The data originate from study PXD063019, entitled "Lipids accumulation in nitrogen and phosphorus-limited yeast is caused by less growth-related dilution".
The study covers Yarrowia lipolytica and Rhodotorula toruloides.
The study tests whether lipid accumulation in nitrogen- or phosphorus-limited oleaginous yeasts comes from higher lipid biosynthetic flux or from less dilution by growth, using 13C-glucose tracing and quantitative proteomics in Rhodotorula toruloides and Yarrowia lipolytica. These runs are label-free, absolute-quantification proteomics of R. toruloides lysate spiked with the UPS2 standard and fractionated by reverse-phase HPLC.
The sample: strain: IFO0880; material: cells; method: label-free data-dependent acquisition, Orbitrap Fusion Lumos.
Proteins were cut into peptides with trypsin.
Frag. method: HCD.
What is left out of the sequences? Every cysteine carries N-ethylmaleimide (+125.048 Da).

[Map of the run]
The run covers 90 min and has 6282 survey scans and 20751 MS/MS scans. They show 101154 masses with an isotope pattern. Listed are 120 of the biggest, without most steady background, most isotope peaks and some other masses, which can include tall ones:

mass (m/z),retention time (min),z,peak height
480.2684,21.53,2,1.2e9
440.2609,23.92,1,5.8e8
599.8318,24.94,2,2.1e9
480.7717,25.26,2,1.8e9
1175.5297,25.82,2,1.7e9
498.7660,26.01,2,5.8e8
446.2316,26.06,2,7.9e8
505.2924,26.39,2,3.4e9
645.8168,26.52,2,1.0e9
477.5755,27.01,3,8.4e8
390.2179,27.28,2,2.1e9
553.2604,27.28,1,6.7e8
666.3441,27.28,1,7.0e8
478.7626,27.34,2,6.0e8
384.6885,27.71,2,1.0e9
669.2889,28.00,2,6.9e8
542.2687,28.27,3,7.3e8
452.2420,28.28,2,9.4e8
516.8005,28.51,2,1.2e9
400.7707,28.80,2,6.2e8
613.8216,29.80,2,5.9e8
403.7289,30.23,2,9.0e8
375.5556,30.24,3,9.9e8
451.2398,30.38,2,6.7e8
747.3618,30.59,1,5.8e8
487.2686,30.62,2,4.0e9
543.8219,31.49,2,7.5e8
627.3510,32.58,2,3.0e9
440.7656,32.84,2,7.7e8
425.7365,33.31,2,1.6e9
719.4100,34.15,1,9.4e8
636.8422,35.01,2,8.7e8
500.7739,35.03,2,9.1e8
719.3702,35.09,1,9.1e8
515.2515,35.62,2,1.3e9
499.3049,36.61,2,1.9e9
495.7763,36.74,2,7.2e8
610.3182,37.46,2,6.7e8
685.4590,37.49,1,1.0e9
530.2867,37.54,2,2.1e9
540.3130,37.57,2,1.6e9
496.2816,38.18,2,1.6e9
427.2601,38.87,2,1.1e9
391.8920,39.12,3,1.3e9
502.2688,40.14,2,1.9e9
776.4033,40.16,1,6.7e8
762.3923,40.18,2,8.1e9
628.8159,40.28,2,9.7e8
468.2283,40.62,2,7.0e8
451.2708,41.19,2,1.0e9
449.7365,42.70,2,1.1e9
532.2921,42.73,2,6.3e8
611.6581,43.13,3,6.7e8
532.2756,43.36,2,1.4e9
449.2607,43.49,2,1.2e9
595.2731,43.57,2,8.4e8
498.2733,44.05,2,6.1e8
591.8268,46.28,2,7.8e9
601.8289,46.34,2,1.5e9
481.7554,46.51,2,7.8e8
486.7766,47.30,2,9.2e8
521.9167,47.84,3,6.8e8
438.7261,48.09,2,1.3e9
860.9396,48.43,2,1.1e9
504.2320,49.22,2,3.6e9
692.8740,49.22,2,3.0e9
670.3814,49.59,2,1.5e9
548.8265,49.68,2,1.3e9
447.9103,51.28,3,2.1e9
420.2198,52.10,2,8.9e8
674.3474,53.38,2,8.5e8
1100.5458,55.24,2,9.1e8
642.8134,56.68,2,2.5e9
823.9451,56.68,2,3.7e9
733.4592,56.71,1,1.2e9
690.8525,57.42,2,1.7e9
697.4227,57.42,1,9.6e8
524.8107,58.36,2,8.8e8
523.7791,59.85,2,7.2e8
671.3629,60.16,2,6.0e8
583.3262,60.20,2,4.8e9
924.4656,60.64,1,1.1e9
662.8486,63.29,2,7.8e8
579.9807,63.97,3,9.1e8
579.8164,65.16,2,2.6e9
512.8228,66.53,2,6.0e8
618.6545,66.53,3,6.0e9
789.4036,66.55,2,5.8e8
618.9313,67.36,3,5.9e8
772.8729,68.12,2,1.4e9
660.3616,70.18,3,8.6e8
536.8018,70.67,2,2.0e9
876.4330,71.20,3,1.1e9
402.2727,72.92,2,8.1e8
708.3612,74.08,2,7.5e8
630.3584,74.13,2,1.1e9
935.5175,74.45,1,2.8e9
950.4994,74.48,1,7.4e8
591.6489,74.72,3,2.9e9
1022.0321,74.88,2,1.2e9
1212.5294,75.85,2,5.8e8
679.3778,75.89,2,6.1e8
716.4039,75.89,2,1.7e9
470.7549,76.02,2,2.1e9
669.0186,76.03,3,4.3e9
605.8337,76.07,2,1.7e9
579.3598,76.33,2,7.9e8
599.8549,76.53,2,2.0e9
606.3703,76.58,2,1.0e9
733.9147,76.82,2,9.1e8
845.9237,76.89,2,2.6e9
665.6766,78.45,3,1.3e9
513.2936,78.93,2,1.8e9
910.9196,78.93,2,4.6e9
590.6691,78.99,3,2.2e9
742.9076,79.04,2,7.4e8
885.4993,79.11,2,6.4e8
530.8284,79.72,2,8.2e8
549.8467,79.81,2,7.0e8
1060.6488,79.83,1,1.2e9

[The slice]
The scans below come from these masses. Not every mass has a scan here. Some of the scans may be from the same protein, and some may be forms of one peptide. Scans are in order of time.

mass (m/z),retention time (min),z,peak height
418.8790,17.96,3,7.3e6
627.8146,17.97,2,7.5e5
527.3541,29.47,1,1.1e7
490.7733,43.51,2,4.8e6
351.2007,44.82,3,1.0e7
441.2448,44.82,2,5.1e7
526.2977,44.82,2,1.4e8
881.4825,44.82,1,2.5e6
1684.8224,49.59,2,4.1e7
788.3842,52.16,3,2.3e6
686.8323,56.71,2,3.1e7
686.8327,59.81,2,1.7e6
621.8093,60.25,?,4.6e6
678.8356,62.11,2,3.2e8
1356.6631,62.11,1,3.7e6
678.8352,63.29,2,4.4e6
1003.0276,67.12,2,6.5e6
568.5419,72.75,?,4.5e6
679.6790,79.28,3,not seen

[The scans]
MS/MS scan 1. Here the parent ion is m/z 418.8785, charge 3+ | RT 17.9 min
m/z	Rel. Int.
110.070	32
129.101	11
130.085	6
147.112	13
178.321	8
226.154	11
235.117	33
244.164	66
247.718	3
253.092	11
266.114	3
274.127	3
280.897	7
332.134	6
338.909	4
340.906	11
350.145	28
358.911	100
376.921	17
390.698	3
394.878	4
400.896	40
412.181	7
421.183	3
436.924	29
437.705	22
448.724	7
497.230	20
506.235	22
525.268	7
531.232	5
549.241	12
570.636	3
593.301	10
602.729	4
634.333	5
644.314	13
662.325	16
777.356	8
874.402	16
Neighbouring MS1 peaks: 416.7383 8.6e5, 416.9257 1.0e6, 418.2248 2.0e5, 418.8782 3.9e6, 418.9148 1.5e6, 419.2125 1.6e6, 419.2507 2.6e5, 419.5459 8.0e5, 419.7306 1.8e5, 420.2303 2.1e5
Explained peaks:
* 147.112 = y1
* 244.164 = y2
* 593.301 = y5
* 235.117 = b2
* 421.183 = b4
* 549.241 = b5
* 662.325 = b6
* 448.724 = b8²⁺
* 506.235 = b9²⁺
* 129.101 = y1-H2O
* 130.085 = y1-NH3
* 226.154 = y2-H2O
* 274.127 = b3-H2O
* 531.232 = b5-H2O
* 266.114 = b5-H2O²⁺
* 644.314 = b6-H2O
* 497.230 = b9-H2O²⁺
* 634.333 = a6
* 253.092 = int HD
* 350.145 = int PHD
* 412.181 = int PGEQ
* 525.268 = int PGEQL
* 110.070 = Imm-H
Best candidate: HPGEQLPHDPK
Conf.: 99%

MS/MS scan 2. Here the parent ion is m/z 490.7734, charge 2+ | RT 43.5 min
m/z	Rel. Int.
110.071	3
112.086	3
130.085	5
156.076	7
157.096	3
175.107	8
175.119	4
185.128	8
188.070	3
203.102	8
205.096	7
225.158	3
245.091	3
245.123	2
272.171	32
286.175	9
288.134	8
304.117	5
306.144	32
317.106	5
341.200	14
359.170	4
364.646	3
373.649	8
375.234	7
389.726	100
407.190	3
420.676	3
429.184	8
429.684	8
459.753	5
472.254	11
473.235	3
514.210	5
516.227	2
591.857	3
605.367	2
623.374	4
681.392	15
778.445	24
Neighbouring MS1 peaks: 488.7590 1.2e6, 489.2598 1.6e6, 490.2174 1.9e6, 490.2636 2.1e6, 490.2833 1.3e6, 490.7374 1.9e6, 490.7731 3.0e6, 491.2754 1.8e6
Explained peaks:
* 156.076 = y1
* 681.392 = y6
* 341.200 = y6²⁺
* 778.445 = y7
* 389.726 = y7²⁺
* 203.102 = b2
* 623.374 = b6
* 605.367 = b6-H2O
* 175.107 = a2
* 110.071 = Imm-H
Best candidate: TTPPILTTH
Conf.: 95%

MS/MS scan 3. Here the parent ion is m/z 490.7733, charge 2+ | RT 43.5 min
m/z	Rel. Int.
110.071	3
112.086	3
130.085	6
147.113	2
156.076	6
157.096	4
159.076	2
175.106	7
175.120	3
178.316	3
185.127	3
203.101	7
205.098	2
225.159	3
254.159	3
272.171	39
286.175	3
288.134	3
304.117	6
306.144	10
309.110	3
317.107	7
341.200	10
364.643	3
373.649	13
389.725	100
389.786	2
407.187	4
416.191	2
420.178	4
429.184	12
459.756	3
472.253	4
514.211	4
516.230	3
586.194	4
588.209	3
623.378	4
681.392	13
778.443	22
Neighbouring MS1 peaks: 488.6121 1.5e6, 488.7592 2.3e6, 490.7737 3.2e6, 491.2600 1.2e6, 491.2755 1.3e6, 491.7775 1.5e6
Same precursor as scan 2 and at about the same time. Recurring here: that scan's b2, b6, y1, y6, y6²⁺, y7 and y7²⁺.
Explained peaks:
* 156.076 = y1
* 681.392 = y6
* 341.200 = y6²⁺
* 778.443 = y7
* 389.725 = y7²⁺
* 203.101 = b2
* 623.378 = b6
* 175.106 = a2
* 110.071 = Imm-H
Best candidate: TTPPILTTH
Conf.: 90%

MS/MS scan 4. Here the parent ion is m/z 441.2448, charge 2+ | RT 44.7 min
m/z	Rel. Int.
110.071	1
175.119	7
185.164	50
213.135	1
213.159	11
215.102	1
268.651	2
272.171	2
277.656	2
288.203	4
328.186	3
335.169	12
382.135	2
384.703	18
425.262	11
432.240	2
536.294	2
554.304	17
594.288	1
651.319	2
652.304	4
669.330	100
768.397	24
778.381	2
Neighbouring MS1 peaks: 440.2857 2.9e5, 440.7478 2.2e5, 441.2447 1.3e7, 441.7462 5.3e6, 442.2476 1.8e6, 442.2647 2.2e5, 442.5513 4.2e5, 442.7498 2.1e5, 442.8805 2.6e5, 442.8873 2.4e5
Explained peaks:
* 175.119 = y1
* 288.203 = y2
* 425.262 = y3
* 554.304 = y4
* 277.656 = y4²⁺
* 669.330 = y5
* 335.169 = y5²⁺
* 768.397 = y6
* 384.703 = y6²⁺
* 213.159 = b2
* 328.186 = b3
* 594.288 = b5
* 536.294 = y4-H2O
* 268.651 = y4-H2O²⁺
* 651.319 = y5-H2O
* 652.304 = y5-NH3
* 185.164 = a2
* 432.240 = p-H2O²⁺
* 215.102 = int VD
* 382.135 = int DEH
* 110.071 = Imm-H
Best candidate: LVDEHLR
Conf.: 99%

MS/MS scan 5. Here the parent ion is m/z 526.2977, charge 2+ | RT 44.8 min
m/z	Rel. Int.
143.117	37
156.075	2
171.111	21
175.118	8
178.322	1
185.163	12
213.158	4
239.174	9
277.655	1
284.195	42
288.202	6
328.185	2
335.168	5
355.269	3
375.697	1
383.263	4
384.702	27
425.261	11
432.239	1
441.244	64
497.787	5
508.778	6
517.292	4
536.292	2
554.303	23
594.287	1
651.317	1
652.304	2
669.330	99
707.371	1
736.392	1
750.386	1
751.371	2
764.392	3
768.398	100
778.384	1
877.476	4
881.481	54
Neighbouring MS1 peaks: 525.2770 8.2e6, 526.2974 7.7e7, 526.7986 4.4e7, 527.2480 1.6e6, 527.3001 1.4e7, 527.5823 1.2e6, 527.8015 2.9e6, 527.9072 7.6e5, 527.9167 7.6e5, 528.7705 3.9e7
Relative to scan 4, this peptide measures about 170.11 Da heavier. The two peak together, so the shorter may have broken off the longer in the ion source. The peaks in common include scan 4's y2, y3, y4, y4²⁺, y5, y5²⁺, y6 and y6²⁺. Shifted by that mass: scan 4's b2 to 383.263 (b4 here), b5 to 764.392 (b7 here).
Explained peaks:
* 175.118 = y1
* 288.202 = y2
* 425.261 = y3
* 554.303 = y4
* 277.655 = y4²⁺
* 669.330 = y5
* 335.168 = y5²⁺
* 768.398 = y6
* 384.702 = y6²⁺
* 881.481 = y7
* 441.244 = y7²⁺
* 497.787 = y8²⁺
* 171.111 = b2
* 284.195 = b3
* 383.263 = b4
* 764.392 = b7
* 877.476 = b8
* 536.292 = y4-H2O
* 651.317 = y5-H2O
* 652.304 = y5-NH3
* 750.386 = y6-H2O
* 751.371 = y6-NH3
* 375.697 = y6-H2O²⁺
* 432.239 = y7-H2O²⁺
* 143.117 = a2
* 355.269 = a4
* 736.392 = a7
* 517.292 = p-H2O²⁺
* 185.163 = int LV-CO
* 213.158 = int LV
* 328.185 = int LVD
Best candidate: GLLVDEHLR
Conf.: 99%

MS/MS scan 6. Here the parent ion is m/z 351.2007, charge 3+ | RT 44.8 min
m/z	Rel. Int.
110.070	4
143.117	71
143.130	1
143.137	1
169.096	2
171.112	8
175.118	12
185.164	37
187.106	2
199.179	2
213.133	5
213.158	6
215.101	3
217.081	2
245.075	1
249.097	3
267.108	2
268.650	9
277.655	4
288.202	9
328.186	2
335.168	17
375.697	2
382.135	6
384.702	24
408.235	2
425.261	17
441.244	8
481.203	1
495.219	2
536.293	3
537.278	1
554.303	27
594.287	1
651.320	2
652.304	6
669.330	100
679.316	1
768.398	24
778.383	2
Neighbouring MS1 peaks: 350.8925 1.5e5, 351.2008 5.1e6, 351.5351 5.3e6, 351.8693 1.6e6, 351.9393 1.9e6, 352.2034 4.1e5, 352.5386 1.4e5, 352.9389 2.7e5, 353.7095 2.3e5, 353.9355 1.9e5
The same neutral mass as scan 5, at another charge and at about the same time. The peaks in common include scan 5's y3, y4, y4²⁺, y5, y5²⁺, y6, y6²⁺ and y7²⁺.
Explained peaks:
* 175.118 = y1
* 288.202 = y2
* 425.261 = y3
* 213.133 = y3²⁺
* 554.303 = y4
* 277.655 = y4²⁺
* 669.330 = y5
* 335.168 = y5²⁺
* 768.398 = y6
* 384.702 = y6²⁺
* 441.244 = y7²⁺
* 171.112 = b2
* 408.235 = y3-NH3
* 536.293 = y4-H2O
* 537.278 = y4-NH3
* 268.650 = y4-H2O²⁺
* 651.320 = y5-H2O
* 652.304 = y5-NH3
* 375.697 = y6-H2O²⁺
* 143.117 = a2
* 185.164 = int LV-CO
* 187.106 = int VD-CO
* 213.158 = int LV
* 215.101 = int VD
* 217.081 = int DE-CO
* 245.075 = int DE
* 249.097 = int EH-H2O
* 267.108 = int EH
* 328.186 = int LVD
* 382.135 = int DEH
* 481.203 = int VDEH
* 495.219 = int DEHL
* 110.070 = Imm-H
Best candidate: GLLVDEHLR
Conf.: 99%

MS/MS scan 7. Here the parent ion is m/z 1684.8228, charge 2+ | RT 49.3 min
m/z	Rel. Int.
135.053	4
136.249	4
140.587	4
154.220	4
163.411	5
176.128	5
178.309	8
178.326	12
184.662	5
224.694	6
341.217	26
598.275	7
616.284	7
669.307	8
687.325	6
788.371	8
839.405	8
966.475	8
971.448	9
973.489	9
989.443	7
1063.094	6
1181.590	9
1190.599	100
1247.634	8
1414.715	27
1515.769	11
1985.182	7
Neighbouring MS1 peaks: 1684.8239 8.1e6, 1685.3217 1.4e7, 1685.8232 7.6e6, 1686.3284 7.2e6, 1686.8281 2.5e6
Explained peaks:
* 341.217 = y3
* 973.489 = y10
* 1414.715 = y15
* 1515.769 = y16
* 1190.599 = y25²⁺
* 1247.634 = y26²⁺
* 616.284 = b7
* 687.325 = b8
* 788.371 = b9
* 989.443 = b11
* 1181.590 = y25-H2O²⁺
* 598.275 = b7-H2O
* 669.307 = b8-H2O
* 971.448 = b11-H2O
Best candidate: ADVASATATSNPPPSSQLSATPASSVSATTSNAPPK
Conf.: 90%

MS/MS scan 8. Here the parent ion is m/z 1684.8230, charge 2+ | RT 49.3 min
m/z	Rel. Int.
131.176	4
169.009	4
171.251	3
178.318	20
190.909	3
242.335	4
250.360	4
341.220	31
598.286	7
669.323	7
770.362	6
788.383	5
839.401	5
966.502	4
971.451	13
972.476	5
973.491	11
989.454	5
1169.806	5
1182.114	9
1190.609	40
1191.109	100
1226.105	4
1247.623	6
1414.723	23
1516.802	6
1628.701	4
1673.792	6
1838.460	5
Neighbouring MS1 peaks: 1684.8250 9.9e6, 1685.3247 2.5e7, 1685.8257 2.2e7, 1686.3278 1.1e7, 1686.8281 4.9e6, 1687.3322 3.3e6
Same precursor as scan 7 and at about the same time. Shared peaks include scan 7's b9, b11, y3, y10, y15, y25²⁺ and y26²⁺.
Explained peaks:
* 341.220 = y3
* 973.491 = y10
* 1414.723 = y15
* 1190.609 = y25²⁺
* 1247.623 = y26²⁺
* 788.383 = b9
* 989.454 = b11
* 598.286 = b7-H2O
* 669.323 = b8-H2O
* 971.451 = b11-H2O
* 1191.109 = y25²⁺ iso1
Best candidate: ADVASATATSNPPPSSQLSATPASSVSATTSNAPPK
Conf.: 60%

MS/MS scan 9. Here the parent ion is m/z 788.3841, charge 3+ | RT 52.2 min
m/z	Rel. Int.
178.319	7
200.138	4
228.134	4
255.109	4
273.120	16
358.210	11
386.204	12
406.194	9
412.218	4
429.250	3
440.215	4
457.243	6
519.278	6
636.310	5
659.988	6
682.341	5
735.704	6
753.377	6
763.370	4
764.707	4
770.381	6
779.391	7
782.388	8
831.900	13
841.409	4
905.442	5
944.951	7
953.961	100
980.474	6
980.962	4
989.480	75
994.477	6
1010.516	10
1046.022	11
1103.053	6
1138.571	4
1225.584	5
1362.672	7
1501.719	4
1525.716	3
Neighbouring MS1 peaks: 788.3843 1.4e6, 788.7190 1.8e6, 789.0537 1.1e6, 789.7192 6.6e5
Explained peaks:
* 406.194 = y4
* 519.278 = y5
* 682.341 = y6
* 753.377 = y7
* 1010.516 = y10
* 1138.571 = y11
* 1362.672 = y13
* 1525.716 = y14
* 763.370 = y14²⁺
* 831.900 = y15²⁺
* 905.442 = y16²⁺
* 953.961 = y17²⁺
* 989.480 = y18²⁺
* 1046.022 = y19²⁺
* 1103.053 = y20²⁺
* 764.707 = y21³⁺
* 273.120 = b3
* 386.204 = b4
* 457.243 = b5
* 1225.584 = b11
* 841.409 = b16²⁺
* 944.951 = y17-H2O²⁺
* 980.474 = y18-H2O²⁺
* 980.962 = y18-NH3²⁺
* 255.109 = b3-H2O
* 440.215 = b5-NH3
* 358.210 = a4
* 429.250 = a5
* 782.388 = p-H2O³⁺
* 200.138 = int NI-CO
* 228.134 = int NI
Best candidate: ASNIAPFHYSHQGSLAYIGSDK
Conf.: 99%

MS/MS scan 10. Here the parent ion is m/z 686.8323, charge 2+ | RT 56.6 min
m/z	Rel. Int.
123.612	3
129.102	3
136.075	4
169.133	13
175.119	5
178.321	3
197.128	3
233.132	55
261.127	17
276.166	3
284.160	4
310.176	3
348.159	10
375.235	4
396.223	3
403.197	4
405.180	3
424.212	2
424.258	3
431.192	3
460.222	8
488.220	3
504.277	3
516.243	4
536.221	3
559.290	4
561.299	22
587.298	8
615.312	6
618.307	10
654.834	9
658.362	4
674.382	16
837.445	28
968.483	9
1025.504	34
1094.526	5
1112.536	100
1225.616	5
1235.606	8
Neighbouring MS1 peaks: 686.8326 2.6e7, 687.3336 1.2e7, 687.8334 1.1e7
Explained peaks:
* 175.119 = y1
* 276.166 = y2
* 375.235 = y3
* 504.277 = y4
* 561.299 = y5
* 674.382 = y6
* 837.445 = y7
* 968.483 = y8
* 1025.504 = y9
* 1112.536 = y10
* 1225.616 = y11
* 261.127 = b2
* 348.159 = b3
* 405.180 = b4
* 536.221 = b5
* 1094.526 = y10-H2O
* 197.128 = b2-CH4SO
* 284.160 = b3-CH4SO
* 233.132 = a2
* 654.834 = p-CH4SO²⁺
* 136.075 = Imm-Y
Best candidate: M[Oxidation]ISGMYLGEVTR
Conf.: 99%

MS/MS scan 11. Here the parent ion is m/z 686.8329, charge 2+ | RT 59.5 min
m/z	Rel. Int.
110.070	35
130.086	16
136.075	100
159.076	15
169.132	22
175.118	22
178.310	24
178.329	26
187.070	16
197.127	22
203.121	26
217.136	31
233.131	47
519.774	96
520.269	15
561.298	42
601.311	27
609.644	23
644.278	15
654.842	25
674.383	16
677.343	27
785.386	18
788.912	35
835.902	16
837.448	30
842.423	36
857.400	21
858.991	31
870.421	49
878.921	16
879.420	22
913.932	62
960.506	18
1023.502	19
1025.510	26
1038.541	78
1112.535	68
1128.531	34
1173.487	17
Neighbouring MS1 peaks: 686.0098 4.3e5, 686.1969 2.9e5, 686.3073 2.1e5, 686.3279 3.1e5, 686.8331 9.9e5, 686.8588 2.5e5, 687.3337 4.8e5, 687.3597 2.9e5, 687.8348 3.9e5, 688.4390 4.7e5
The same precursor as scan 10, but 3 min later. The peaks in common include that scan's y1, y5, y6, y7, y9 and y10.
Explained peaks:
* 175.118 = y1
* 561.298 = y5
* 674.383 = y6
* 837.448 = y7
* 1025.510 = y9
* 1112.535 = y10
* 197.127 = b2-CH4SO
* 233.131 = a2
* 136.075 = Imm-Y
Best candidate: M[Oxidation]ISGMYLGEVTR
Conf.: 95%

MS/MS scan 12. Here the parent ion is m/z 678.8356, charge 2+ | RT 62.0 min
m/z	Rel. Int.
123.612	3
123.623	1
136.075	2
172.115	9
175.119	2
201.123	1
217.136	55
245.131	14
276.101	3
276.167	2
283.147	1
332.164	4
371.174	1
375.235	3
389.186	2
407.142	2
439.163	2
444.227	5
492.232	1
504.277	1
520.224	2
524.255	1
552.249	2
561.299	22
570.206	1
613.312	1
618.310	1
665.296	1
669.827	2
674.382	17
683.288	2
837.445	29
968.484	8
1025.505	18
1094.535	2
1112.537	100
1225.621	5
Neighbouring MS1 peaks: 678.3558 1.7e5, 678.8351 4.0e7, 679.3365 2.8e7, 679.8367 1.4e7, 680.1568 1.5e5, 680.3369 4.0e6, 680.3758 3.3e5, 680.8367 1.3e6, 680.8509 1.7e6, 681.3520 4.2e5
Compared with scan 10, the neutral mass is about 15.99 Da lighter. Recurring here: scan 10's y4, y5, y6, y7, y8, y9, y10 and y11. Moved by the same mass: scan 10's b2 to 245.131, b3 to 332.164, b4 to 389.186, b5 to 520.224.
Explained peaks:
* 175.119 = y1
* 276.167 = y2
* 375.235 = y3
* 504.277 = y4
* 561.299 = y5
* 674.382 = y6
* 837.445 = y7
* 968.484 = y8
* 1025.505 = y9
* 1112.537 = y10
* 1225.621 = y11
* 613.312 = y11²⁺
* 245.131 = b2
* 332.164 = b3
* 389.186 = b4
* 520.224 = b5
* 683.288 = b6
* 1094.535 = y10-H2O
* 371.174 = b4-H2O
* 217.136 = a2
* 492.232 = a5
* 669.827 = p-H2O²⁺
* 201.123 = int IS
* 276.101 = int SGM
* 439.163 = int SGMY
* 136.075 = Imm-Y
Best candidate: MISGMYLGEVTR
Conf.: 99%

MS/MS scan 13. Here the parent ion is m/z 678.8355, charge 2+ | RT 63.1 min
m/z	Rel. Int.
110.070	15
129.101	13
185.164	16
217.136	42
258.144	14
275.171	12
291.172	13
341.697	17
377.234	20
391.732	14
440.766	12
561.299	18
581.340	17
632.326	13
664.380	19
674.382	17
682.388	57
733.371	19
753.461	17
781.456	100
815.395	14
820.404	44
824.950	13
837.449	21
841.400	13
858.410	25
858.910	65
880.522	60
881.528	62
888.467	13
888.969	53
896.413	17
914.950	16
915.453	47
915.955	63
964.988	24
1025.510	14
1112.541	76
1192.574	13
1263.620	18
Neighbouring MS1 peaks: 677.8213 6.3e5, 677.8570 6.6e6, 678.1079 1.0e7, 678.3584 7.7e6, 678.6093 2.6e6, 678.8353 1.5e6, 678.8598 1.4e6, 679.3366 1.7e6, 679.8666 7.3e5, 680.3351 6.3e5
The same precursor as scan 12. The peaks in common include scan 12's y5, y6, y7, y9 and y10.
Explained peaks:
* 561.299 = y5
* 674.382 = y6
* 837.449 = y7
* 1025.510 = y9
* 1112.541 = y10
* 217.136 = a2
* 258.144 = int ISG
Best candidate: MISGMYLGEVTR
Conf.: 90%

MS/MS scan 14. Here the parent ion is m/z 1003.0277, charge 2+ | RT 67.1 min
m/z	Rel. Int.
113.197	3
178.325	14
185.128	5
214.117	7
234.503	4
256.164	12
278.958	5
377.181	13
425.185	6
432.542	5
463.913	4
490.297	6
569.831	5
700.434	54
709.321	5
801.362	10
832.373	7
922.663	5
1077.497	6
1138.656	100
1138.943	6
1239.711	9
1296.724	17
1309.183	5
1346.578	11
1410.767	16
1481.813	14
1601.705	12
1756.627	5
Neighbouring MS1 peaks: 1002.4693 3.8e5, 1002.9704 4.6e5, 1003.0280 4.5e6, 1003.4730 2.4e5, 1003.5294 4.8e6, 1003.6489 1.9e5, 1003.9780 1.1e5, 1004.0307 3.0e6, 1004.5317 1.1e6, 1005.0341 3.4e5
Explained peaks:
* 490.297 = y4
* 700.434 = y6
* 1138.656 = y10
* 569.831 = y10²⁺
* 1239.711 = y11
* 1296.724 = y12
* 1410.767 = y13
* 1481.813 = y14
* 214.117 = b2
* 377.181 = b3
Best candidate: VNYFANGTPQNVPITTLR
Conf.: 99%

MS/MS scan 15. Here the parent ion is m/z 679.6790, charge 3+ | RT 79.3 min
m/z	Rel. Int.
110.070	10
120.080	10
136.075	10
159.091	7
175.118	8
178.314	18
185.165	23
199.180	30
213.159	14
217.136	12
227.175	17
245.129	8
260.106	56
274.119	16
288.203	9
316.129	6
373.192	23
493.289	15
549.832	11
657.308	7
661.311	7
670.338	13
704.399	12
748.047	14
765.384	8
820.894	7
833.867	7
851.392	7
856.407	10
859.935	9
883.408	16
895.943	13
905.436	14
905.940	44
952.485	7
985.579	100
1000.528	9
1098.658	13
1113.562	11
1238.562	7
Explained peaks: none
Best candidate: not identified

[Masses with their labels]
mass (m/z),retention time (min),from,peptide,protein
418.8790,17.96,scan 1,HPGEQLPHDPK,NADH:ubiquinone reductase (non-electrogenic) (A0A061AL67)
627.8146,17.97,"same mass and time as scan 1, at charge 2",HPGEQLPHDPK,NADH:ubiquinone reductase (non-electrogenic) (A0A061AL67)
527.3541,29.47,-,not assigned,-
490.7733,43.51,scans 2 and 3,TTPPILTTH,argininosuccinate lyase (A0A0K3CRK9)
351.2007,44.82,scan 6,GLLVDEHLR,NADH:ubiquinone reductase (non-electrogenic) (A0A061AL67)
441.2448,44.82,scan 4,LVDEHLR,NADH:ubiquinone reductase (non-electrogenic) (A0A061AL67)
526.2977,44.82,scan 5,GLLVDEHLR,NADH:ubiquinone reductase (non-electrogenic) (A0A061AL67)
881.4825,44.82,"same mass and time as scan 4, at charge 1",LVDEHLR,NADH:ubiquinone reductase (non-electrogenic) (A0A061AL67)
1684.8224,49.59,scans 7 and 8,ADVASATATSNPPPSSQLSATPASSVSATTSNAPPK,NADH:ubiquinone reductase (non-electrogenic) (A0A061AL67)
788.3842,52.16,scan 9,ASNIAPFHYSHQGSLAYIGSDK,NADH:ubiquinone reductase (non-electrogenic) (A0A061AL67)
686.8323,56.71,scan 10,M[Oxidation]ISGMYLGEVTR,Phosphotransferase (A0A0K3CNU2)
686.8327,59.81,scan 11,M[Oxidation]ISGMYLGEVTR,Phosphotransferase (A0A0K3CNU2)
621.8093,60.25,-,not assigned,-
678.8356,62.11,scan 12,MISGMYLGEVTR,Phosphotransferase (A0A0K3CNU2)
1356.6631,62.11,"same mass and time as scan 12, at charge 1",MISGMYLGEVTR,Phosphotransferase (A0A0K3CNU2)
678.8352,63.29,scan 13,MISGMYLGEVTR,Phosphotransferase (A0A0K3CNU2)
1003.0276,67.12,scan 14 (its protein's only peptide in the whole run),VNYFANGTPQNVPITTLR,WD-repeat protein mip1 (A0A0K3CDQ7) (rests on one peptide)
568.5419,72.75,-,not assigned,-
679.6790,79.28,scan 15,not assigned,-

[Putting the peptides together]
- Scans 1, 4, 5, 6, 7 and 9: 5 peptides of NADH:ubiquinone reductase (non-electrogenic) (RHTO0S_03e08020g, A0A061AL67). These scans cover residues 47-82, 133-143, 439-447 and 519-540 of its 597 residues. Scan 8 may belong here too.